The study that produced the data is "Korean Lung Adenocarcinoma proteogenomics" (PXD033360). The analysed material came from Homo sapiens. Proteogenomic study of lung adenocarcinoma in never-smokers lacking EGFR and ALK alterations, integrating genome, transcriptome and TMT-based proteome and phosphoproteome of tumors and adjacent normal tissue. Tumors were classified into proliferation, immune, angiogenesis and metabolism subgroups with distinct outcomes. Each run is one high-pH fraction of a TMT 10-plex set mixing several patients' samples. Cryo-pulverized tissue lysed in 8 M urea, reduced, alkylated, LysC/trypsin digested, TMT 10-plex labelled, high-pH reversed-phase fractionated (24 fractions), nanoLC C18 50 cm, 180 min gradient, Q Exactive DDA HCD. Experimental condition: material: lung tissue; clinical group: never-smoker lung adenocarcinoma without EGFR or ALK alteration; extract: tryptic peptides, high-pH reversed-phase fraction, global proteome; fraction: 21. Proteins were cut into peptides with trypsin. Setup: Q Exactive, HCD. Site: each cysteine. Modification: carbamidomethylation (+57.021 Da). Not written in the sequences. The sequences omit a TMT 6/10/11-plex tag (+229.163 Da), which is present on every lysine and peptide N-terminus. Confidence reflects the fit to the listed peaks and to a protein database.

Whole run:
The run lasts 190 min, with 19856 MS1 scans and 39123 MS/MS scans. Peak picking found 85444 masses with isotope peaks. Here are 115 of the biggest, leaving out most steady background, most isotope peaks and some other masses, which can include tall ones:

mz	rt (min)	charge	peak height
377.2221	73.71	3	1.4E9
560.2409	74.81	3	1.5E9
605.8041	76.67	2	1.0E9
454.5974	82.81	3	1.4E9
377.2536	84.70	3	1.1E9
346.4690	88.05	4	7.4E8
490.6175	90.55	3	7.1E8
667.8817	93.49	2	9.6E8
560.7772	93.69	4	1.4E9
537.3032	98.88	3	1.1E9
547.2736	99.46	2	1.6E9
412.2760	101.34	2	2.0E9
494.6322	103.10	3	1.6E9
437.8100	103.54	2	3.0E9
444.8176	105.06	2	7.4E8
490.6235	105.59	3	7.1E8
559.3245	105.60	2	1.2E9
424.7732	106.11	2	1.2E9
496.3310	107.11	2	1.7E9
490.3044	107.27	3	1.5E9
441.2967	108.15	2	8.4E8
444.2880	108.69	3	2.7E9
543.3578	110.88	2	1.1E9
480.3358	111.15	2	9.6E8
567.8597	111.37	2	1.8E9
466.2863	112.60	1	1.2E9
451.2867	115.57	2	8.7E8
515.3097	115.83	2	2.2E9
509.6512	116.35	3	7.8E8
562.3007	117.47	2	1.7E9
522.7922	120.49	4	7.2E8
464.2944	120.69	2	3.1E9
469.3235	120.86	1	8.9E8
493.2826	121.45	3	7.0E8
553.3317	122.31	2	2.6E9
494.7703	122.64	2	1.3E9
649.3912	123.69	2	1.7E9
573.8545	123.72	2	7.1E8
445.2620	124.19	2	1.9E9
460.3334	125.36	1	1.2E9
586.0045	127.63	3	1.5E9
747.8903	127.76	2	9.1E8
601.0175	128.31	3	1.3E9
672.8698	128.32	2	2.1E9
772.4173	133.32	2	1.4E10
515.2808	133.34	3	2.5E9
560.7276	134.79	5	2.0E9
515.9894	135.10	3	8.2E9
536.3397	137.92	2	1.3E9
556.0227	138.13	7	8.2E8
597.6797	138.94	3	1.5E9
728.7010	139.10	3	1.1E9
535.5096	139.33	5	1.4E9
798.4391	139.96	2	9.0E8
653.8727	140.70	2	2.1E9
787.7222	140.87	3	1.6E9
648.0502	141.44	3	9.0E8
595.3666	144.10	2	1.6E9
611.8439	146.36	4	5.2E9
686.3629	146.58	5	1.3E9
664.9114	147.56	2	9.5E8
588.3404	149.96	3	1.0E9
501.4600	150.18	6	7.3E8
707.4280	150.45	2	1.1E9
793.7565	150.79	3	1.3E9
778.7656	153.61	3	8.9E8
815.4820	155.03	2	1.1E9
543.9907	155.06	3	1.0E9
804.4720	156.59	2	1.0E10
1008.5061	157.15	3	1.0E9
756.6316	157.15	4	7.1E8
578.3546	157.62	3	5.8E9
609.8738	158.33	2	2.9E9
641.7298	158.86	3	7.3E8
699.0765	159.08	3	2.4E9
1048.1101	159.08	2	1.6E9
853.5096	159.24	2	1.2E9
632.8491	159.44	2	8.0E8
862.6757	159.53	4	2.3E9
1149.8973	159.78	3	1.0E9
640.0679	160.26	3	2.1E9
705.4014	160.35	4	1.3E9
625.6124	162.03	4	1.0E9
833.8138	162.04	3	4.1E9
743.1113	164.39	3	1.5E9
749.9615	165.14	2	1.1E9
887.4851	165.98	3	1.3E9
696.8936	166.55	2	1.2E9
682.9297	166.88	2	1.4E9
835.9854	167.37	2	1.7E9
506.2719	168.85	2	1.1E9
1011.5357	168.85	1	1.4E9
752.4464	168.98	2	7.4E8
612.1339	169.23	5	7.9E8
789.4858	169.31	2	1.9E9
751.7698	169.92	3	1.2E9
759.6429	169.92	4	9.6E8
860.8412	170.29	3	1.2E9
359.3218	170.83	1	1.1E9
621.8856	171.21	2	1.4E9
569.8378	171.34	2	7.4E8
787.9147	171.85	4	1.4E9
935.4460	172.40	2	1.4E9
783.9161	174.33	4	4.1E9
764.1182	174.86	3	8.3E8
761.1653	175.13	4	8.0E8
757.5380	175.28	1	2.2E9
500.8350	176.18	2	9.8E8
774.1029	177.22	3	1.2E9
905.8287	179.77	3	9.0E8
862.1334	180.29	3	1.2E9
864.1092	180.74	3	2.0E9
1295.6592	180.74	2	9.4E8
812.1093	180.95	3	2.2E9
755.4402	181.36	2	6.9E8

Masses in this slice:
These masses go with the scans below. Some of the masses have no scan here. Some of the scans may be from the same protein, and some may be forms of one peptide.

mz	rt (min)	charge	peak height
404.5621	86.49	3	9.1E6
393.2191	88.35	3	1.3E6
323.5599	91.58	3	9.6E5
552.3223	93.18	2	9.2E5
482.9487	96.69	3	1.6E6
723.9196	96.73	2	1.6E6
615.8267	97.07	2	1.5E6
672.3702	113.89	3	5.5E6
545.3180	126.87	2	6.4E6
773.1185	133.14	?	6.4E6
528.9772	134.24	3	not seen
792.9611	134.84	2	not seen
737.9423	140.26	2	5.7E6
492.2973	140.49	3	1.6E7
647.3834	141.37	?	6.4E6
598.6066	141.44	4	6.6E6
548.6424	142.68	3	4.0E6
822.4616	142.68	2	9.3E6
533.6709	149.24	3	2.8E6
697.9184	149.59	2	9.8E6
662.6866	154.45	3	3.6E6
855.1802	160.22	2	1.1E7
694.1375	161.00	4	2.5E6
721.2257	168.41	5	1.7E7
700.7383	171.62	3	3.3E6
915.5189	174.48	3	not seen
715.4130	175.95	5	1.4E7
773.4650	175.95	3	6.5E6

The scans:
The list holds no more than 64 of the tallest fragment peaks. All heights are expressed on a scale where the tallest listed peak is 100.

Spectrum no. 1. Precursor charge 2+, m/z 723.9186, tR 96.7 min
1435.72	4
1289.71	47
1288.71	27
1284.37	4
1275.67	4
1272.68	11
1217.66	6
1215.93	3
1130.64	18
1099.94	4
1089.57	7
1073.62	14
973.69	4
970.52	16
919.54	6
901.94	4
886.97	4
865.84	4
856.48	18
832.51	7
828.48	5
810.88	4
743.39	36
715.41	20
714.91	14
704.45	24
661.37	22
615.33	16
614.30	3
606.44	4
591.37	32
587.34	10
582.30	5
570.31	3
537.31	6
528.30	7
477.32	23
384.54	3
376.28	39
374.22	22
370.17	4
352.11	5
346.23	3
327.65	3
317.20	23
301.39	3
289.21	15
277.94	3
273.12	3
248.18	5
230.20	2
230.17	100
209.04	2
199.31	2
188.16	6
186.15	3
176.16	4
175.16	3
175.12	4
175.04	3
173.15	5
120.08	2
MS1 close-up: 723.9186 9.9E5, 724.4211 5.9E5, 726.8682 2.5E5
Fragment matches: 376.28 (y1 +K), 477.32 (y2 +T), 591.37 (y3 +N), 704.45 (y4 +L), 832.51 (y5 +Q), 919.54 (y6 +S), 1073.62 (y8 +PG), 537.31 (y8 2+), 1130.64 (y9 +G), 317.20 (b1 +S), 374.22 (b2 +G), 528.30 (b4 +PG), 615.33 (b5 +S), 743.39 (b6 +Q), 856.48 (b7 +L), 970.52 (b8 +N), 289.21 (a1), 346.23 (a2), 587.34 (a5), 828.48 (a7), 714.91 (p-H2O 2+), 715.41 (p-NH3 2+), 370.17 (internal-PGSQ), 230.17 (cleaved tag)
Sequences that fit:
1) SGPGSQLNTK: 0.99
From: Intersectin-1 (ITSN1, Q15811)

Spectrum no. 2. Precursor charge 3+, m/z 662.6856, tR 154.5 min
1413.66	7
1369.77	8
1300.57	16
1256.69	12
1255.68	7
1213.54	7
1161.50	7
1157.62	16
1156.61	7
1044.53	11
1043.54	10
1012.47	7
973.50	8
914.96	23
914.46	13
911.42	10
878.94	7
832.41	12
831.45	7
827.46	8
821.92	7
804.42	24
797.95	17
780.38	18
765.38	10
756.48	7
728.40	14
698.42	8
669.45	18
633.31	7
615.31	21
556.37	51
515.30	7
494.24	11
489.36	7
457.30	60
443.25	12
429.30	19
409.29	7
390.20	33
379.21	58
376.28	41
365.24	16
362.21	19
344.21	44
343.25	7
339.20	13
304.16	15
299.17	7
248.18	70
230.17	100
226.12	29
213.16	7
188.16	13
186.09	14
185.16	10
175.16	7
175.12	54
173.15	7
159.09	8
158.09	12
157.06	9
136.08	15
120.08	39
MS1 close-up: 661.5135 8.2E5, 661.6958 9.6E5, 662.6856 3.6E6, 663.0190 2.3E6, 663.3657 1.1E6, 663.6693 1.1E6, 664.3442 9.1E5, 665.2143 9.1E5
Fragment matches: 175.12 (y1 +R), 379.21 (y3 +FG), 494.24 (y4 +D), 765.38 (y14 2+), 821.92 (y15 2+ +I), 344.21 (b1 +N), 457.30 (b2 +I), 556.37 (b3 +V), 669.45 (b4 +L), 756.48 (b5 +S), 804.42 (b13 2+), 158.09 (y1-NH3), 633.31 (y5-NH3), 780.38 (y6-NH3), 390.20 (y6-H2O 2+), 911.42 (y7-NH3), 1012.47 (y8-NH3), 1213.54 (y11-NH3), 1300.57 (y12-NH3), 1413.66 (y13-NH3), 429.30 (a2), 185.16 (internal-IV-CO), 213.16 (internal-IV), 120.08 (F immonium), 230.17 (cleaved tag)
Sequences that fit:
1) NIVLSGGSTMFRDFGR: 0.99
From: Actin-related protein 3 (ACTR3, P61158)

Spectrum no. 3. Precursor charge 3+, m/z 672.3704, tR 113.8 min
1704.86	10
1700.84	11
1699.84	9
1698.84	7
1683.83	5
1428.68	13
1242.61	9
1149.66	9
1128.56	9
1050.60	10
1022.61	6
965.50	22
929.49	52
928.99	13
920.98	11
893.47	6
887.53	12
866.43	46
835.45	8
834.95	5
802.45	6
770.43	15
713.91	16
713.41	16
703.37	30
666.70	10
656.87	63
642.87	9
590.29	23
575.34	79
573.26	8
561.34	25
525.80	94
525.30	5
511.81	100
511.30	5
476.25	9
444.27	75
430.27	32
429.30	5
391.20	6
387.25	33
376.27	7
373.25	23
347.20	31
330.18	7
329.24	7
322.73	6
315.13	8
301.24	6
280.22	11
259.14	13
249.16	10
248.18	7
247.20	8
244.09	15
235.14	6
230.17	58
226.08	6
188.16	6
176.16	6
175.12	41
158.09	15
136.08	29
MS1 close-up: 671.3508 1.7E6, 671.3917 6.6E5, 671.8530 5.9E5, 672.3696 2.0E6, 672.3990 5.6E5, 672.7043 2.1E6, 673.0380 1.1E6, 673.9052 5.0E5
Fragment matches: 175.12 (y1 +R), 347.20 (y3 +AT), 476.25 (y4 +E), 590.29 (y5 +N), 703.37 (y6 +I), 866.43 (y7 +Y), 965.50 (y8 +V), 1128.56 (y9 +Y), 1242.61 (y10 +N), 1428.68 (y12 +GE), 322.73 (b2 2+ +KG), 387.25 (b3 2+ +E), 887.53 (b4 +N), 444.27 (b4 2+), 1050.60 (b5 +Y), 525.80 (b5 2+), 1149.66 (b6 +V), 575.34 (b6 2+), 656.87 (b7 2+ +Y), 713.41 (b8 2+ +I), 770.43 (b9 2+ +N), 834.95 (b10 2+ +E), 158.09 (y1-NH3), 259.14 (y2-NH3), 330.18 (y3-NH3), 573.26 (y5-NH3), 1022.61 (a5), 666.70 (p-NH3 3+), 226.08 (internal-EN-H2O), 244.09 (internal-EN), 315.13 (internal-NEA), 391.20 (internal-YIN), 136.08 (Y immonium), 230.17 (cleaved tag), 713.91 (b8 2+ isotope), 835.45 (b10 2+ isotope)
Sequences that fit:
1) KGENYVYINEATR: 0.99
From: Epiplakin (EPPK1, P58107)

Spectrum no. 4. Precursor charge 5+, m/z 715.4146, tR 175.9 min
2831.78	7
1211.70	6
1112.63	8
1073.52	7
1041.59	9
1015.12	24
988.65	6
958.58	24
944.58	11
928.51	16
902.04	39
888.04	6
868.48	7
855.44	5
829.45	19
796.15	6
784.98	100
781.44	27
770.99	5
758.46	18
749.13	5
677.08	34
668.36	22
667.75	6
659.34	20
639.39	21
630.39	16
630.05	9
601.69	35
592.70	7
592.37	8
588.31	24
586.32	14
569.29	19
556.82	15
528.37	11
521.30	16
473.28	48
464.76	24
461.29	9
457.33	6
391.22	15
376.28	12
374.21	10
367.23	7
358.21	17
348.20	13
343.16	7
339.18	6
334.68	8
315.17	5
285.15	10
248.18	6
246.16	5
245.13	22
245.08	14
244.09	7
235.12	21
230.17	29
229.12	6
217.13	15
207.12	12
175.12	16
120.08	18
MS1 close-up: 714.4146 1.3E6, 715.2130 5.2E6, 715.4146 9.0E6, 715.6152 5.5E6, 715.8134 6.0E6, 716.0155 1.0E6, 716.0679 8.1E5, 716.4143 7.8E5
Fragment matches: 175.12 (y1 +R), 246.16 (y2 +A), 374.21 (y3 +Q), 473.28 (y4 +V), 588.31 (y5 +D), 659.34 (y6 +A), 829.45 (y8 +IG), 1073.52 (y10 +DE), 367.23 (b1 +H), 569.29 (b3 +SD), 285.15 (b3 2+), 668.36 (b4 +V), 334.68 (b4 2+), 781.44 (b5 +L), 391.22 (b5 2+), 928.51 (b6 +F), 464.76 (b6 2+), 1041.59 (b7 +L), 521.30 (b7 2+), 1112.63 (b8 +A), 556.82 (b8 2+), 1211.70 (b9 +V), 784.98 (b10 2+ +K), 902.04 (b12 2+ +PH), 601.69 (b12 3+), 958.58 (b13 2+ +I), 639.39 (b13 3+), 1015.12 (b14 2+ +I), 677.08 (b14 3+), 758.46 (b16 3+ +PF), 796.15 (b17 3+ +I), 207.12 (internal-PH-CO), 217.13 (internal-PF-CO), 229.12 (internal-LD), 235.12 (internal-PH), 244.09 (internal-GAD), 245.08 (internal-DE), 245.13 (internal-PF), 343.16 (internal-DVQ), 348.20 (internal-PHI), 358.21 (internal-IPF), 457.33 (internal-VK), 461.29 (internal-PHII), 528.37 (internal-AVK), 586.32 (internal-PFILD), 120.08 (F immonium), 230.17 (cleaved tag)
Sequences that fit:
1) HSDVLFLAVKPHIIPFILDEIGADVQAR selected as M+1: 0.99
From: Pyrroline-5-carboxylate reductase 2 (PYCR2, Q96C36)

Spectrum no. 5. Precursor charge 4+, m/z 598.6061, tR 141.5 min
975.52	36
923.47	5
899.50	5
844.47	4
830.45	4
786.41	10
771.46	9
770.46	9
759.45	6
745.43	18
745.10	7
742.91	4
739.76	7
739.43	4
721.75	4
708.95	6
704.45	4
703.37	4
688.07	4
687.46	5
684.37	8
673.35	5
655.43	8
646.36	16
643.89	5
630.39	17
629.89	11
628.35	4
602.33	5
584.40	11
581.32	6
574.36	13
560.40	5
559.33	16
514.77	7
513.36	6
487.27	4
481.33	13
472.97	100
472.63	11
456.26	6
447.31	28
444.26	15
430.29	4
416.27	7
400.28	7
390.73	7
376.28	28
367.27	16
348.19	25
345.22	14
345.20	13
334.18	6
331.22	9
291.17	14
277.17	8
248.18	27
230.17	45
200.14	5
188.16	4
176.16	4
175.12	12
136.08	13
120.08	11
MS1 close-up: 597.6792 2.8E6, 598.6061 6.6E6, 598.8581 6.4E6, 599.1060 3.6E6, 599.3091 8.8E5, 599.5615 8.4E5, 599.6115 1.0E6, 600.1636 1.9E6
Fragment matches: 376.28 (y1 +K), 367.27 (y2 2+ +K), 481.33 (y4 2+ +ID), 574.36 (y6 2+ +AD), 708.95 (y8 2+ +IR), 472.97 (y8 3+), 331.22 (b1 +T), 430.29 (b2 +V), 559.33 (b3 +E), 646.36 (b4 +S), 759.45 (b5 +I), 975.52 (b7 +TD), 416.27 (y3-NH3 2+), 643.89 (y7-NH3 2+), 628.35 (b4-H2O), 456.26 (internal-DIRA), 230.17 (cleaved tag)
Sequences that fit:
1) TVESITDIRADIDKK: 0.99
From: Lysosome-associated membrane glycoprotein 1 (LAMP1, P11279)

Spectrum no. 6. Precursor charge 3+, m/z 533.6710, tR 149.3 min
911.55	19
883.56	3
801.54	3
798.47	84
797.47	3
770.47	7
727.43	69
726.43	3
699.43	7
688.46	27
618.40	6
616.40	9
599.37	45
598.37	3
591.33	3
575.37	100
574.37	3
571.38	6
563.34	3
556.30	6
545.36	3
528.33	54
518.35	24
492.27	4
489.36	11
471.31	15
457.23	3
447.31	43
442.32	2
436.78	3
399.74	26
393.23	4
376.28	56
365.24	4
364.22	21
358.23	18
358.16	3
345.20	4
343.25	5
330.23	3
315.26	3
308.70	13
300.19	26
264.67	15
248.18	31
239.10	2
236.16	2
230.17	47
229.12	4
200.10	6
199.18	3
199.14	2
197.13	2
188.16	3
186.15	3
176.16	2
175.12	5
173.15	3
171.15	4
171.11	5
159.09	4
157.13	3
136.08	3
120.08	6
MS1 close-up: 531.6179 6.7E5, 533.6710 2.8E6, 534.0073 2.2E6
Fragment matches: 376.28 (y1 +K), 447.31 (y2 +A), 518.35 (y3 +A), 575.37 (y4 +G), 688.46 (y5 +L), 801.54 (y6 +L), 358.23 (b1 +Q), 471.31 (b2 +L), 528.33 (b3 +G), 599.37 (b4 +A), 727.43 (b5 +Q), 798.47 (b6 +A), 911.55 (b7 +L), 330.23 (a1), 571.38 (a4), 699.43 (a5), 770.47 (a6), 883.56 (a7), 171.11 (internal-LG), 200.10 (internal-AQ), 230.17 (cleaved tag)
Sequences that fit:
1) QLGAQALLGAAK: 0.99
From: Pyrroline-5-carboxylate reductase 2 (PYCR2, Q96C36)

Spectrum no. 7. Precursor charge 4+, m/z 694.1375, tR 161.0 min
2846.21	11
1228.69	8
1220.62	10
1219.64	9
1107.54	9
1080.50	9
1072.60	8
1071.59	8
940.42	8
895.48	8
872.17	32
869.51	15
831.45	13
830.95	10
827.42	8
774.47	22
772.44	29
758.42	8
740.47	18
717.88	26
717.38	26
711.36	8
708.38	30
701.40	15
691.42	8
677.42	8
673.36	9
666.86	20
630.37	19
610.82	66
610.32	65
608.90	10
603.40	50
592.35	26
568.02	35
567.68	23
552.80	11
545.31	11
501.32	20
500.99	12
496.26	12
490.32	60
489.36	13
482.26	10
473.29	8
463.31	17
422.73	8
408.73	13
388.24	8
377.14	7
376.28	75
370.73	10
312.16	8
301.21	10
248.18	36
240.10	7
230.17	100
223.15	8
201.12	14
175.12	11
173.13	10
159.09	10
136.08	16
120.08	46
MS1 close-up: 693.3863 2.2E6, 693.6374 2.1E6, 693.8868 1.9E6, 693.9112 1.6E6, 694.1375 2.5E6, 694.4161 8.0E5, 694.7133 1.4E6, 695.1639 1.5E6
Fragment matches: no ion series assigned
Sequences that fit: none found

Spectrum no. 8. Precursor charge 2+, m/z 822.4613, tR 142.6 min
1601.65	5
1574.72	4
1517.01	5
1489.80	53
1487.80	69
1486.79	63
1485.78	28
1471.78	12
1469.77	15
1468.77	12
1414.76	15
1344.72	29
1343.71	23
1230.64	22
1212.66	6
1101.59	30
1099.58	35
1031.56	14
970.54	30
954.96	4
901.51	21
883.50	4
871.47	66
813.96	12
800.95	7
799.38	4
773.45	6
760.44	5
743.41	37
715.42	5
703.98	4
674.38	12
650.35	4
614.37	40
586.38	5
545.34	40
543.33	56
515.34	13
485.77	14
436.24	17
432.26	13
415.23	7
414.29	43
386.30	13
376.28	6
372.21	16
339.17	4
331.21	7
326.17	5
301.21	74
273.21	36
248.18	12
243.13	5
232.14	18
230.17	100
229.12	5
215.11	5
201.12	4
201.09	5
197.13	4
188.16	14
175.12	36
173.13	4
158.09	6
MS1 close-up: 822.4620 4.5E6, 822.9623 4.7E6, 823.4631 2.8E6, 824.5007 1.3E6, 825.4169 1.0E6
Fragment matches: 175.12 (y1 +R), 232.14 (y2 +G), 331.21 (y3 +V), 432.26 (y4 +T), 545.34 (y5 +I), 674.38 (y6 +E), 773.45 (y7 +V), 901.51 (y8 +Q), 1101.59 (y10 +AE), 1230.64 (y11 +E), 1343.71 (y12 +L), 301.21 (b1 +A), 414.29 (b2 +L), 543.33 (b3 +E), 614.37 (b4 +A), 743.41 (b5 +E), 871.47 (b6 +Q), 970.54 (b7 +V), 1099.58 (b8 +E), 1212.66 (b9 +I), 158.09 (y1-NH3), 215.11 (y2-NH3), 415.23 (y4-NH3), 883.50 (y8-H2O), 273.21 (a1), 386.30 (a2), 515.34 (a3), 586.38 (a4), 715.42 (a5), 173.13 (internal-TV-CO), 201.09 (internal-EA), 201.12 (internal-TV), 229.12 (internal-VE), 243.13 (internal-LE), 230.17 (cleaved tag), 1344.72 (y12 isotope)
Sequences that fit:
1) ALEAEQVEITVGR: 0.99
From: Epiplakin (EPPK1, P58107)

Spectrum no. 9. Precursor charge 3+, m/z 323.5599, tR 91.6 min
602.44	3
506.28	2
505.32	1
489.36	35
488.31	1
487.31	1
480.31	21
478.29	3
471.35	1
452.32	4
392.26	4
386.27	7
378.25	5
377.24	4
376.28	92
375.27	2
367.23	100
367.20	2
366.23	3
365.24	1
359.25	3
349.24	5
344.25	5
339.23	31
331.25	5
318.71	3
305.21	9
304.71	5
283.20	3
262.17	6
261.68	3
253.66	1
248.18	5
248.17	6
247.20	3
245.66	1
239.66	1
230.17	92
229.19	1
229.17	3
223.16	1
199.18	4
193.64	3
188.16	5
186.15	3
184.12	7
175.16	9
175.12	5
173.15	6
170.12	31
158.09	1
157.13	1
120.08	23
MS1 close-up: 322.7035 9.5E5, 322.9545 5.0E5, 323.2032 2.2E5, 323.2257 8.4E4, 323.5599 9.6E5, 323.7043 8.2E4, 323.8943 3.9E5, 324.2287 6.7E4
Fragment matches: no ion series assigned
Sequences that fit: not identified

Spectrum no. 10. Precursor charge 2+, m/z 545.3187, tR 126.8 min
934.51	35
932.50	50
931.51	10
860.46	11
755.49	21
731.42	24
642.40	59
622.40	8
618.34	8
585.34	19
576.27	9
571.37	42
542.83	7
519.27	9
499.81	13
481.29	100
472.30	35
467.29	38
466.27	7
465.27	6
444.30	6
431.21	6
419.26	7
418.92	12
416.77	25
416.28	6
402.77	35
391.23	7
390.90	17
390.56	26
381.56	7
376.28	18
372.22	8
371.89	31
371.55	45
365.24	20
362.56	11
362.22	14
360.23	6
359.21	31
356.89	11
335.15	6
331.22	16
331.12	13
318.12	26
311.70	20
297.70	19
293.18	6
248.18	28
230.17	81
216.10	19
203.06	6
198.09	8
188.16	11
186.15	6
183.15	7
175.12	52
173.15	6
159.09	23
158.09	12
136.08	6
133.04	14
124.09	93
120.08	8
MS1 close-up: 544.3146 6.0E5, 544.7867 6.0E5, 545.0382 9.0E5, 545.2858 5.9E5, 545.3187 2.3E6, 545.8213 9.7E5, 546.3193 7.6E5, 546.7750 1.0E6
Fragment matches: 175.12 (y1 +R), 335.15 (y2 +C), 519.27 (y4 +AL), 618.34 (y5 +V), 731.42 (y6 +L), 359.21 (b1 +E), 472.30 (b2 +L), 571.37 (b3 +V), 642.40 (b4 +A), 755.49 (b5 +L), 158.09 (y1-NH3), 318.12 (y2-NH3), 431.21 (y3-NH3), 331.22 (a1), 444.30 (a2), 133.04 (C(cam) immonium), 230.17 (cleaved tag)
Sequences that fit:
1) ELVALCR: 0.99
From: Epiplakin (EPPK1, P58107)

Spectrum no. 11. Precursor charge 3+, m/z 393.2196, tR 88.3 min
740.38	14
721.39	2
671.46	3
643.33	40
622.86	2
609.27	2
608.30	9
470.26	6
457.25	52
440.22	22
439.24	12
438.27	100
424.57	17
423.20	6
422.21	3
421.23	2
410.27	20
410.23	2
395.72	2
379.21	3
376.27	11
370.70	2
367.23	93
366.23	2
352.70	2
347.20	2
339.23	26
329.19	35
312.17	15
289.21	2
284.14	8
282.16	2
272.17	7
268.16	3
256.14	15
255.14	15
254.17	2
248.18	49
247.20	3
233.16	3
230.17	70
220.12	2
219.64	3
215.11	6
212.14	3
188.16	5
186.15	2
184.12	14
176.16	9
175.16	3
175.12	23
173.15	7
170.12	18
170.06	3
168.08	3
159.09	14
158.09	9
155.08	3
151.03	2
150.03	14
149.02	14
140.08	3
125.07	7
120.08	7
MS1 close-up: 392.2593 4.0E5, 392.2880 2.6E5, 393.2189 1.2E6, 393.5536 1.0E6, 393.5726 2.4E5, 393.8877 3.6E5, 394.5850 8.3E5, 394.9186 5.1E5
Fragment matches: 175.12 (y1 +R), 272.17 (y2 +P), 329.19 (y3 +G), 457.25 (y4 +Q), 643.33 (y5 +W), 215.11 (y5 3+), 740.38 (y6 +P), 370.70 (y6 2+), 367.23 (b1 +H), 184.12 (b1 2+), 438.27 (b2 +A), 219.64 (b2 2+), 268.16 (b3 2+ +P), 721.39 (b4 +W), 158.09 (y1-NH3), 255.14 (y2-NH3), 312.17 (y3-NH3), 439.24 (y4-H2O), 440.22 (y4-NH3), 339.23 (a1), 410.27 (a2), 155.08 (internal-GP), 256.14 (internal-PW-CO), 284.14 (internal-PW), 159.09 (W immonium), 230.17 (cleaved tag)
Sequences that fit:
1) HAPWQGPR: 0.99
From: Tensin-2 (TNS2, Q63HR2)

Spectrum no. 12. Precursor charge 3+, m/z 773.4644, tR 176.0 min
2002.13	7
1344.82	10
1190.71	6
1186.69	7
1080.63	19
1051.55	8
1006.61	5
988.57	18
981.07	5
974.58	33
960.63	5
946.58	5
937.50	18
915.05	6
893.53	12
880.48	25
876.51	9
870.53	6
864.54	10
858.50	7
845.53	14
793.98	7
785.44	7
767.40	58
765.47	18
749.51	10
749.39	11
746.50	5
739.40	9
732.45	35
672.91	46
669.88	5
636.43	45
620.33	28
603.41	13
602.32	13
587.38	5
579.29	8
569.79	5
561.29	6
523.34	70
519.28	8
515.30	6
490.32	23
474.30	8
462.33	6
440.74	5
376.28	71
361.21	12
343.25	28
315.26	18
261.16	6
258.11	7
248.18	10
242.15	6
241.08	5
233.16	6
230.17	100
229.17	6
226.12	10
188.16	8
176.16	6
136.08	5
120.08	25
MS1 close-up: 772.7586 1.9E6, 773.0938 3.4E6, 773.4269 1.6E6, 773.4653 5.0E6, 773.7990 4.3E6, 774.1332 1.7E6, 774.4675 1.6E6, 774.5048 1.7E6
Fragment matches: 376.28 (y1 +K), 523.34 (y2 +F), 636.43 (y3 +I), 749.51 (y4 +I), 864.54 (y5 +D), 1344.82 (y9), 672.91 (y9 2+), 793.98 (y11 2+ +LE), 858.50 (y12 2+ +E), 915.05 (y13 2+ +L), 988.57 (y14 2+ +F), 343.25 (b1 +L), 490.32 (b2 +F), 603.41 (b3 +L), 732.45 (b4 +E), 845.53 (b5 +L), 974.58 (b6 +E), 785.44 (b11 2+), 315.26 (a1), 462.33 (a2), 946.58 (a6), 226.12 (internal-PQ), 233.16 (internal-FL-CO), 261.16 (internal-FL), 120.08 (F immonium), 230.17 (cleaved tag)
Sequences that fit:
1) LFLELEPQVRDIIFK: 0.99
From: COP9 signalosome complex subunit 1 (GPS1, Q13098)

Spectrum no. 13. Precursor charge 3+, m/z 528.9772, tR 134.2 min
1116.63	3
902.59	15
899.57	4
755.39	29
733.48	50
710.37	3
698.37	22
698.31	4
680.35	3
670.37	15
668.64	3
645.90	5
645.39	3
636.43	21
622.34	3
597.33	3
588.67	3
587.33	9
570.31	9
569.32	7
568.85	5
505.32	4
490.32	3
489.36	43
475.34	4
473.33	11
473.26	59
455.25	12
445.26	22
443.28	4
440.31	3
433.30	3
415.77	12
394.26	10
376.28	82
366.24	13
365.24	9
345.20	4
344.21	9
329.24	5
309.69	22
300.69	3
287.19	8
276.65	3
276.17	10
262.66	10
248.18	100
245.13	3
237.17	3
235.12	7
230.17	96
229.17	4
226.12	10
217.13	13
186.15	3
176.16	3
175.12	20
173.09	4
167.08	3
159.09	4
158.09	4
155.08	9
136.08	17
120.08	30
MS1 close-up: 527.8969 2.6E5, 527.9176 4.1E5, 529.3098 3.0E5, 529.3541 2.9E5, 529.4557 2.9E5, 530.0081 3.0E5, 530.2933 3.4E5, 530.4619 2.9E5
Fragment matches: 376.28 (y1 +K), 489.36 (y2 +I), 636.43 (y3 +F), 733.48 (y4 +P), 415.77 (y5 2+ +P), 287.19 (b1 +G), 344.21 (b2 +G), 473.26 (b3 +E), 570.31 (b4 +P), 698.37 (b5 +Q), 755.39 (b6 +G), 455.25 (b3-H2O), 680.35 (b5-H2O), 445.26 (a3), 670.37 (a5), 155.08 (internal-GP), 217.13 (internal-PF-CO), 226.12 (internal-PQ), 245.13 (internal-PF), 120.08 (F immonium), 230.17 (cleaved tag)
Sequences that fit:
1) GGEPQGPPFIK: 0.99
From: Epiplakin (EPPK1, P58107)

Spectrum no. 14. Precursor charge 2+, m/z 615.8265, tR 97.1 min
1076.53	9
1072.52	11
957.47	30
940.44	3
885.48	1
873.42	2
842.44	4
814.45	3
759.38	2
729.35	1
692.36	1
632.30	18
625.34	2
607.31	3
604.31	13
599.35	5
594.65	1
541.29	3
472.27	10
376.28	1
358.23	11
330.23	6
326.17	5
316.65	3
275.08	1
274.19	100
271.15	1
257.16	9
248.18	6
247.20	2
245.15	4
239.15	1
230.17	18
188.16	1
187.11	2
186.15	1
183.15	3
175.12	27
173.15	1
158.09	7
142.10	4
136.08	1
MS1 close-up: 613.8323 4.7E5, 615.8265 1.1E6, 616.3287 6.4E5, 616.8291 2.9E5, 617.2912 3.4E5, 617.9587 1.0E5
Fragment matches: 175.12 (y1 +R), 274.19 (y2 +V), 599.35 (y5 +PID), 759.38 (y6 +C), 873.42 (y7 +N), 358.23 (b1 +Q), 472.27 (b2 +N), 632.30 (b3 +C), 729.35 (b4 +P), 842.44 (b5 +I), 957.47 (b6 +D), 158.09 (y1-NH3), 257.16 (y2-NH3), 940.44 (b6-NH3), 330.23 (a1), 604.31 (a3), 814.45 (a5), 607.31 (p-NH3 2+), 275.08 (internal-NC), 326.17 (internal-PID), 230.17 (cleaved tag)
Sequences that fit:
1) QNCPIDVR: 0.99
From: Actin-related protein 3 (ACTR3, P61158) (or a close relative)

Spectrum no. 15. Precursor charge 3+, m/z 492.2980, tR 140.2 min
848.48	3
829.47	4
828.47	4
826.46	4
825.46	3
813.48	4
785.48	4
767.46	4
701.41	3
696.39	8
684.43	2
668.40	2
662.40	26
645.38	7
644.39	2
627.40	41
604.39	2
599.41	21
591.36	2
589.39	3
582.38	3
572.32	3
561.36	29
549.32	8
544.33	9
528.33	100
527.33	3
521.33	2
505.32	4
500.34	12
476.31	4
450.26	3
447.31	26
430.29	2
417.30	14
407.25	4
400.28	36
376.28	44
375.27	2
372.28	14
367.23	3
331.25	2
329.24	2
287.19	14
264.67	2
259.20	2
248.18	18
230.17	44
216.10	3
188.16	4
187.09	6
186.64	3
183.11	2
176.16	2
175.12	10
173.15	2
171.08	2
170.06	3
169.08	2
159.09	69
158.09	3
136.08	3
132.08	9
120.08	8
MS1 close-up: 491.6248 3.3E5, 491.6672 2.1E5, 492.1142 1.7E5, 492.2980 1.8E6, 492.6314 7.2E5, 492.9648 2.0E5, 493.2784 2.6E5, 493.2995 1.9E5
Fragment matches: 376.28 (y1 +K), 447.31 (y2 +A), 561.36 (y3 +N), 662.40 (y4 +T), 848.48 (y5 +W), 287.19 (b1 +G), 400.28 (b2 +I), 528.33 (b3 +Q), 627.40 (b4 +V), 813.48 (b5 +W), 430.29 (y2-NH3), 544.33 (y3-NH3), 644.39 (y4-H2O), 645.38 (y4-NH3), 259.20 (a1), 372.28 (a2), 500.34 (a3), 599.41 (a4), 216.10 (internal-TN), 159.09 (W immonium), 230.17 (cleaved tag)
Sequences that fit:
1) GIQVWTNAK: 0.99
From: Sorting nexin-4 (SNX4, O95219)

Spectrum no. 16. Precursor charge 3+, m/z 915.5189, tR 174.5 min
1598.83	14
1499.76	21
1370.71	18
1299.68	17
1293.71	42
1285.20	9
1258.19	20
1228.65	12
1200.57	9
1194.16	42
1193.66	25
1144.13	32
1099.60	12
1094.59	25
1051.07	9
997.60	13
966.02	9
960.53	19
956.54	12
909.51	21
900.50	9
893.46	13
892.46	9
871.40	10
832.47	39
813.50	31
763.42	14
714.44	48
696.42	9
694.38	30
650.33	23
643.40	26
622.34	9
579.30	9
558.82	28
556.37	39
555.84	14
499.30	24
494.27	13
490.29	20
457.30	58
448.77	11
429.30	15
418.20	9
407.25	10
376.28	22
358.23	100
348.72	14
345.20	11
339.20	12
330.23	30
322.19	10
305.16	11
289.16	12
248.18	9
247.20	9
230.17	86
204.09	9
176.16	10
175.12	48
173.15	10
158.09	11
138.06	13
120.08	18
Fragment matches: 175.12 (y1 +R), 322.19 (y2 +F), 494.27 (y4 +AT), 622.34 (y5 +Q), 832.47 (y7 +PL), 960.53 (y8 +Q), 558.82 (y9 2+ +R), 694.38 (y12 2+ +AAE), 966.02 (y17 2+), 1051.07 (y19 2+ +AV), 1094.59 (y20 2+ +S), 1144.13 (y21 2+ +V), 1193.66 (y22 2+ +V), 358.23 (b1 +Q), 457.30 (b2 +V), 556.37 (b3 +V), 643.40 (b4 +S), 714.44 (b5 +A), 813.50 (b6 +V), 956.54 (b16 2+), 1285.20 (b22 2+), 158.09 (y1-NH3), 305.16 (y2-NH3), 1099.60 (y9-NH3), 1228.65 (y10-NH3), 1299.68 (y11-NH3), 1370.71 (y12-NH3), 1499.76 (y13-NH3), 1598.83 (y14-NH3), 696.42 (b5-H2O), 997.60 (b8-H2O), 330.23 (a1), 429.30 (a2), 909.51 (p-NH3 3+), 339.20 (internal-QPL), 120.08 (F immonium), 230.17 (cleaved tag), 1194.16 (y22 2+ isotope)
Sequences that fit:
1) QVVSAVTTLVEAAERQPLQATFR selected as M+1: 0.99
From: Epiplakin (EPPK1, P58107)

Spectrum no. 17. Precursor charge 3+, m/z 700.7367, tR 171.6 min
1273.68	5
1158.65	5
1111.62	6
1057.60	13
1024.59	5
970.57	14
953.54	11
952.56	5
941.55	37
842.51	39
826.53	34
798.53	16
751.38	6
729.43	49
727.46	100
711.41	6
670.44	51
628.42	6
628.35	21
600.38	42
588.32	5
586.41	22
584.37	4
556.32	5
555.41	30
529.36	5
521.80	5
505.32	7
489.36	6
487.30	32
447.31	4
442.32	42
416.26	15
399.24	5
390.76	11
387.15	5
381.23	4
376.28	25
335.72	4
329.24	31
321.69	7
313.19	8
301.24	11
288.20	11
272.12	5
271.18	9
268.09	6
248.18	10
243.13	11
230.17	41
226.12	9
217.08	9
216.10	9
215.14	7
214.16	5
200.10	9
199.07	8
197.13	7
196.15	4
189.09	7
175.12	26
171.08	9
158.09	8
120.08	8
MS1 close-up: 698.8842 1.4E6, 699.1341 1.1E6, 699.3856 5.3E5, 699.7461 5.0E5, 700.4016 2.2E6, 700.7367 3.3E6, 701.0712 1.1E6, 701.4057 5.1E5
Fragment matches: 175.12 (y1 +R), 288.20 (y2 +L), 416.26 (y3 +Q), 487.30 (y4 +A), 600.38 (y5 +L), 729.43 (y6 +E), 842.51 (y7 +L), 970.57 (y8 +Q), 1057.60 (y9 +S), 1158.65 (y10 +T), 1273.68 (y11 +D), 329.24 (b1 +V), 442.32 (b2 +L), 555.41 (b3 +L), 670.44 (b4 +D), 727.46 (b5 +G), 826.53 (b6 +V), 941.55 (b7 +D), 158.09 (y1-NH3), 271.18 (y2-NH3), 399.24 (y3-NH3), 711.41 (y6-H2O), 952.56 (y8-H2O), 953.54 (y8-NH3), 1024.59 (b8-H2O), 1111.62 (b9-H2O), 301.24 (a1), 798.53 (a6), 171.08 (internal-TS-H2O), 189.09 (internal-TS), 199.07 (internal-DT-H2O), 200.10 (internal-AQ), 215.14 (internal-LE-CO), 216.10 (internal-SQ), 217.08 (internal-DT), 243.13 (internal-LE), 272.12 (internal-DGV), 313.19 (internal-LAQ), 387.15 (internal-DGVD), 230.17 (cleaved tag)
Sequences that fit:
1) VLLDGVDTSQLELAQLR selected as M+1: 0.99
From: ATP-binding cassette sub-family C member 10 (ABCC10, Q5T3U5)

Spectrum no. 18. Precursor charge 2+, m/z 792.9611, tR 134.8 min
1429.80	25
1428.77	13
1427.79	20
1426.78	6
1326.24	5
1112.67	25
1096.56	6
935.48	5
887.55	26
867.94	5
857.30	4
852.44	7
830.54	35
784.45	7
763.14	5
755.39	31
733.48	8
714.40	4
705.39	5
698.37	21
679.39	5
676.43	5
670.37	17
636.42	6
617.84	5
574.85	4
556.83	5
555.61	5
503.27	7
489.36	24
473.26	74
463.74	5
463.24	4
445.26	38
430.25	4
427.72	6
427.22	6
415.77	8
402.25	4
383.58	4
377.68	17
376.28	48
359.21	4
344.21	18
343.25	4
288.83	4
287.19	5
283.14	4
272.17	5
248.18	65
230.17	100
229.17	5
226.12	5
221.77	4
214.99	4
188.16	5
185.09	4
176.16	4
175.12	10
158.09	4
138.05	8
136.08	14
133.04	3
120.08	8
Same neutral mass as scan 13, at another charge. Shared peaks include scan 13's b3, b5, b6, y1, y2, y3, y4 and y5 2+.
Fragment matches: 376.28 (y1 +K), 489.36 (y2 +I), 636.42 (y3 +F), 733.48 (y4 +P), 830.54 (y5 +P), 415.77 (y5 2+), 887.55 (y6 +G), 1112.67 (y8 +PQ), 556.83 (y8 2+), 287.19 (b1 +G), 344.21 (b2 +G), 473.26 (b3 +E), 698.37 (b5 +PQ), 755.39 (b6 +G), 852.44 (b7 +P), 1096.56 (b9 +PF), 445.26 (a3), 670.37 (a5), 784.45 (p-NH3 2+), 226.12 (internal-PQ), 283.14 (internal-PQG), 120.08 (F immonium), 230.17 (cleaved tag)
Sequences that fit:
1) GGEPQGPPFIK: 0.99
From: Epiplakin (EPPK1, P58107)

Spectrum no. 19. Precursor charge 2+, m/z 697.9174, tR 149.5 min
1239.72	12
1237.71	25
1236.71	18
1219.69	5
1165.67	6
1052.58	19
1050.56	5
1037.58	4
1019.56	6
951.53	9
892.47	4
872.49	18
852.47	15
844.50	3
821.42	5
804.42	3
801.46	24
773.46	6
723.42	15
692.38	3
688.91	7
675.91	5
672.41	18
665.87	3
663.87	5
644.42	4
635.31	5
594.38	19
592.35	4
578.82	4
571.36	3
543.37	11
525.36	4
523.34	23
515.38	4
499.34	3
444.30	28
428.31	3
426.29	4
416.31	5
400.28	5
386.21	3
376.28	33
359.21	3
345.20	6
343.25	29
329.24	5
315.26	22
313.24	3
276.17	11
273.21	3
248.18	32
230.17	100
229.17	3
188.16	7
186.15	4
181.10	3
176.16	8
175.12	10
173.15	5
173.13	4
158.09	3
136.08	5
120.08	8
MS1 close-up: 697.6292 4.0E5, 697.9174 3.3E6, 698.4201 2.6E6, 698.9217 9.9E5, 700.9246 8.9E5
Fragment matches: 376.28 (y1 +K), 523.34 (y2 +F), 594.38 (y3 +A), 723.42 (y4 +E), 852.47 (y5 +E), 951.53 (y6 +V), 1052.58 (y7 +T), 343.25 (b1 +L), 444.30 (b2 +T), 543.37 (b3 +V), 672.41 (b4 +E), 801.46 (b5 +E), 872.49 (b6 +A), 1019.56 (b7 +F), 426.29 (b2-H2O), 525.36 (b3-H2O), 315.26 (a1), 416.31 (a2), 515.38 (a3), 644.42 (a4), 773.46 (a5), 844.50 (a6), 688.91 (p-H2O 2+), 120.08 (F immonium), 230.17 (cleaved tag)
Sequences that fit:
1) LTVEEAFK: 0.99
From: Epiplakin (EPPK1, P58107)

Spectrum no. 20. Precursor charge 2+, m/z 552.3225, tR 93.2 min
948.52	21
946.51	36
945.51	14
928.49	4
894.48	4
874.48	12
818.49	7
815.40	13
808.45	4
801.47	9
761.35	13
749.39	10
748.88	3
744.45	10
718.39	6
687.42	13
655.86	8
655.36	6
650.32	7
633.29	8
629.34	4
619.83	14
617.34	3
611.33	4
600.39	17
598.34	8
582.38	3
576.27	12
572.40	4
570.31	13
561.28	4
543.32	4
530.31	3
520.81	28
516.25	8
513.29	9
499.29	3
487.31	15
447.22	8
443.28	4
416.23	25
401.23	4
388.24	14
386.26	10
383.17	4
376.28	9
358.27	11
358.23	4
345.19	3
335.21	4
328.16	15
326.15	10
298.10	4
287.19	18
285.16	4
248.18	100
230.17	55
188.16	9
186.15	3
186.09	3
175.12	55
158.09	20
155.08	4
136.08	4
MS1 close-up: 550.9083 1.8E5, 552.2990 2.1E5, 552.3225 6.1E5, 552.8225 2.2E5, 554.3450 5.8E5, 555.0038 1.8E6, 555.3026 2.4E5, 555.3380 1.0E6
Fragment matches: 175.12 (y1 +R), 617.34 (y6), 718.39 (y7 +T), 287.19 (b1 +G), 386.26 (b2 +V), 487.31 (b3 +T), 600.39 (b4 +L), 687.42 (b5 +S), 744.45 (b6 +G), 801.47 (b7 +G), 158.09 (y1-NH3), 582.38 (b4-H2O), 358.27 (a2), 572.40 (a4), 543.32 (p-H2O 2+), 230.17 (cleaved tag)
Sequences that fit:
1) GVTLSGGQR: 0.99
From: ATP-binding cassette sub-family C member 10 (ABCC10, Q5T3U5)

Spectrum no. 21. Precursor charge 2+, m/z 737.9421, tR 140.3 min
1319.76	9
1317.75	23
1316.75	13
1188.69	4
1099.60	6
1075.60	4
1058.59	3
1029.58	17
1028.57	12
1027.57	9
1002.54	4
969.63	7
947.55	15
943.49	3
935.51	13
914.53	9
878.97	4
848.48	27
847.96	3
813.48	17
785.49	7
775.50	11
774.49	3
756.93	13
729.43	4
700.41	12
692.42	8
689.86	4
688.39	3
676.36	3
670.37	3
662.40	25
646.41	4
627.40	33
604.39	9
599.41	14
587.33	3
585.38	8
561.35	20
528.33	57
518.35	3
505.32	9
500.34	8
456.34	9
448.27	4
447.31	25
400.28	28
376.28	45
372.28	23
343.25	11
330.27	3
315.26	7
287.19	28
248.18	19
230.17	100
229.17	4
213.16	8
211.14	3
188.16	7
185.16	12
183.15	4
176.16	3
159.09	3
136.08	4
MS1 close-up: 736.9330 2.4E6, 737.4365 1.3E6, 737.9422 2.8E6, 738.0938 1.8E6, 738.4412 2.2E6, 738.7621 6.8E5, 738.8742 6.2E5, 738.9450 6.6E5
Same neutral mass as scan 15, at another charge and at about the same time. Shared peaks include that scan's b3, b4, b5, y1, y2, y3, y4 and y5.
Fragment matches: 376.28 (y1 +K), 447.31 (y2 +A), 561.35 (y3 +N), 662.40 (y4 +T), 848.48 (y5 +W), 947.55 (y6 +V), 1075.60 (y7 +Q), 1188.69 (y8 +I), 287.19 (b1 +G), 400.28 (b2 +I), 528.33 (b3 +Q), 627.40 (b4 +V), 813.48 (b5 +W), 914.53 (b6 +T), 1028.57 (b7 +N), 1099.60 (b8 +A), 1058.59 (y7-NH3), 372.28 (a2), 500.34 (a3), 599.41 (a4), 785.49 (a5), 729.43 (p-NH3 2+), 159.09 (W immonium), 230.17 (cleaved tag)
Sequences that fit:
1) GIQVWTNAK: 0.99
From: Sorting nexin-4 (SNX4, O95219)

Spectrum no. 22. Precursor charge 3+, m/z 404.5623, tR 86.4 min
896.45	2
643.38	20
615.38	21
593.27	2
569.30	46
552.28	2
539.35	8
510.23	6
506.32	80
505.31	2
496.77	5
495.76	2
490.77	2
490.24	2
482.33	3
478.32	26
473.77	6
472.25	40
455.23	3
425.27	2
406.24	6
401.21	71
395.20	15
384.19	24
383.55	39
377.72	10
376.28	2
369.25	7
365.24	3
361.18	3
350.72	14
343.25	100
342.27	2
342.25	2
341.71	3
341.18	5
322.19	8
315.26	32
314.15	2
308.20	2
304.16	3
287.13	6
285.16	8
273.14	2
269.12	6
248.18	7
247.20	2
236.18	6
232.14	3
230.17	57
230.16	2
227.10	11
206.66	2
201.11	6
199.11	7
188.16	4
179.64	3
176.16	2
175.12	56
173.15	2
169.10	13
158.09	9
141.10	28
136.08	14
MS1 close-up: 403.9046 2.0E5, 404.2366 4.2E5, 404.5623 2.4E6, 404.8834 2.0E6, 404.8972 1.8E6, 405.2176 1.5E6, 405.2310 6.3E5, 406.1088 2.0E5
Fragment matches: 175.12 (y1 +R), 304.16 (y2 +E), 401.21 (y3 +P), 201.11 (y3 2+), 472.25 (y4 +A), 569.30 (y5 +P), 285.16 (y5 2+), 343.25 (b1 +L), 506.32 (b2 +Y), 643.38 (b3 +H), 322.19 (b3 2+), 406.24 (b5 2+ +PA), 158.09 (y1-NH3), 287.13 (y2-NH3), 384.19 (y3-NH3), 455.23 (y4-NH3), 552.28 (y5-NH3), 315.26 (a1), 478.32 (a2), 615.38 (a3), 141.10 (internal-PA-CO), 169.10 (internal-PA), 199.11 (internal-PE-CO), 227.10 (internal-PE), 136.08 (Y immonium), 230.17 (cleaved tag)
Sequences that fit:
1) LYHPAPER: 0.99
From: UPF0598 protein C8orf82 (C8orf82, Q6P1X6)

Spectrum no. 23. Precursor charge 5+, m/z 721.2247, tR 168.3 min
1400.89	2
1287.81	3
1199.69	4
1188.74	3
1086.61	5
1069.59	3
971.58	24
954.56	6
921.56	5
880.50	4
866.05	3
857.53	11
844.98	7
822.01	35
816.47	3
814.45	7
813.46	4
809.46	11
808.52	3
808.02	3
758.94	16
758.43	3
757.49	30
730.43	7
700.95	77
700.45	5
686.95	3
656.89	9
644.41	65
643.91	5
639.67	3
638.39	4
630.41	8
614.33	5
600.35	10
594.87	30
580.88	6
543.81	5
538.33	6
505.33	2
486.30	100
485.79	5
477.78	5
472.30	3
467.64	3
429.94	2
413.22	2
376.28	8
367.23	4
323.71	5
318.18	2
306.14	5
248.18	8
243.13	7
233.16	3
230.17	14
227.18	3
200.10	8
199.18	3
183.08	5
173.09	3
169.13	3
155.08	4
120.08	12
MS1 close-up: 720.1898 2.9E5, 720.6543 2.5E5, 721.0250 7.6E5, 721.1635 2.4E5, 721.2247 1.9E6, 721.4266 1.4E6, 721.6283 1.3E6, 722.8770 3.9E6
Fragment matches: 376.28 (y1 +K), 323.71 (y3 2+ +NR), 971.58 (y6 +PVE), 486.30 (y6 2+), 1086.61 (y7 +D), 543.81 (y7 2+), 1199.69 (y8 +I), 600.35 (y8 2+), 656.89 (y9 2+ +I), 730.43 (y10 2+ +F), 758.94 (y11 2+ +G), 809.46 (y12 2+ +T), 844.98 (y13 2+ +A), 880.50 (y14 2+ +A), 367.23 (b1 +H), 538.33 (b8 2+), 1188.74 (b9 +L), 594.87 (b9 2+), 1287.81 (b10 +V), 644.41 (b10 2+), 429.94 (b10 3+), 1400.89 (b11 +L), 700.95 (b11 2+), 467.64 (b11 3+), 757.49 (b12 2+ +L), 505.33 (b12 3+), 822.01 (b13 2+ +E), 857.53 (b14 2+ +A), 921.56 (b15 2+ +Q), 638.39 (b16 3+ +A), 758.43 (y4-NH3), 954.56 (y6-NH3), 477.78 (y6-NH3 2+), 1069.59 (y7-NH3), 155.08 (internal-PG), 173.09 (internal-TA), 199.18 (internal-IL-CO), 200.10 (internal-AQ), 227.18 (internal-IL), 243.13 (internal-LE), 306.14 (internal-TGF), 318.18 (internal-GFI), 120.08 (F immonium), 230.17 (cleaved tag)
Sequences that fit:
1) HILRPGTALVLLEAQAATGFIIDPVENRK selected as M+1: 0.99
From: Epiplakin (EPPK1, P58107)

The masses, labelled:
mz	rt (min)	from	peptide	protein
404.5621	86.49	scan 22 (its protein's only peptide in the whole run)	LYHPAPER	C8orf82 (rests on one peptide)
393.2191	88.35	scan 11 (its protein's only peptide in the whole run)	HAPWQGPR	TNS2 (rests on one peptide)
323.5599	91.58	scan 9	unknown	-
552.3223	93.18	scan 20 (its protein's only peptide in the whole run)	GVTLSGGQR	ABCC10 (rests on one peptide)
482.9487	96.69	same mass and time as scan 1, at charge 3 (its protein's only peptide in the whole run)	SGPGSQLNTK	ITSN1 (rests on one peptide)
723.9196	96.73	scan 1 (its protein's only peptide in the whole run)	SGPGSQLNTK	ITSN1 (rests on one peptide)
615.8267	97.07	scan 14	QNCPIDVR	ACTR3 (or a close relative)
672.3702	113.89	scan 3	KGENYVYINEATR	EPPK1
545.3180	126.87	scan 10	ELVALCR	EPPK1
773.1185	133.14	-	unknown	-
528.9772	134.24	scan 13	GGEPQGPPFIK	EPPK1
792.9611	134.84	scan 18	GGEPQGPPFIK	EPPK1
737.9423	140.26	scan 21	GIQVWTNAK	SNX4
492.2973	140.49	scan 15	GIQVWTNAK	SNX4
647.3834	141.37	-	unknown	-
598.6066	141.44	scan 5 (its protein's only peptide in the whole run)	TVESITDIRADIDKK	LAMP1 (rests on one peptide)
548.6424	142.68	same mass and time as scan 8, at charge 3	ALEAEQVEITVGR	EPPK1
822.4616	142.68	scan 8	ALEAEQVEITVGR	EPPK1
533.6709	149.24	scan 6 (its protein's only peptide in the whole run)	QLGAQALLGAAK	PYCR2 (rests on one peptide)
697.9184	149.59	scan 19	LTVEEAFK	EPPK1
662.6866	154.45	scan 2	NIVLSGGSTMFRDFGR	ACTR3
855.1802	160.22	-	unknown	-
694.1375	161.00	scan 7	unknown	-
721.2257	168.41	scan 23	HILRPGTALVLLEAQAATGFIIDPVENRK selected as M+1	EPPK1
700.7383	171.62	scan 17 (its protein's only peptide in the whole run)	VLLDGVDTSQLELAQLR selected as M+1	ABCC10 (rests on one peptide)
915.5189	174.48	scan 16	QVVSAVTTLVEAAERQPLQATFR selected as M+1	EPPK1
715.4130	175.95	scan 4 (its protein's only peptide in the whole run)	HSDVLFLAVKPHIIPFILDEIGADVQAR selected as M+1	PYCR2 (rests on one peptide)
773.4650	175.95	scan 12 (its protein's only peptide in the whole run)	LFLELEPQVRDIIFK	GPS1 (rests on one peptide)

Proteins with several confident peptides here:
- Scans 2 and 14: 2 peptides of Actin-related protein 3 (ACTR3, P61158). These scans cover residues 305-312 and 318-333 of its 418 residues. 1 of the peptides could also come from a close relative.
- Scans 3, 8, 10, 13, 16, 18, 19 and 23: 7 peptides of Epiplakin (EPPK1, P58107). These scans cover residues 474-484, 1485-1491, 1500-1522, 1594-1630, 1762-1774 and 2102-2114 of its 5088 residues.
- Scans 4 and 6: 2 peptides of Pyrroline-5-carboxylate reductase 2 (PYCR2, Q96C36). These scans cover residues 62-89 and 204-215 of its 320 residues.
- Scans 17 and 20: 2 peptides of ATP-binding cassette sub-family C member 10 (ABCC10, Q5T3U5). These scans cover residues 723-731 and 1304-1320 of its 1492 residues.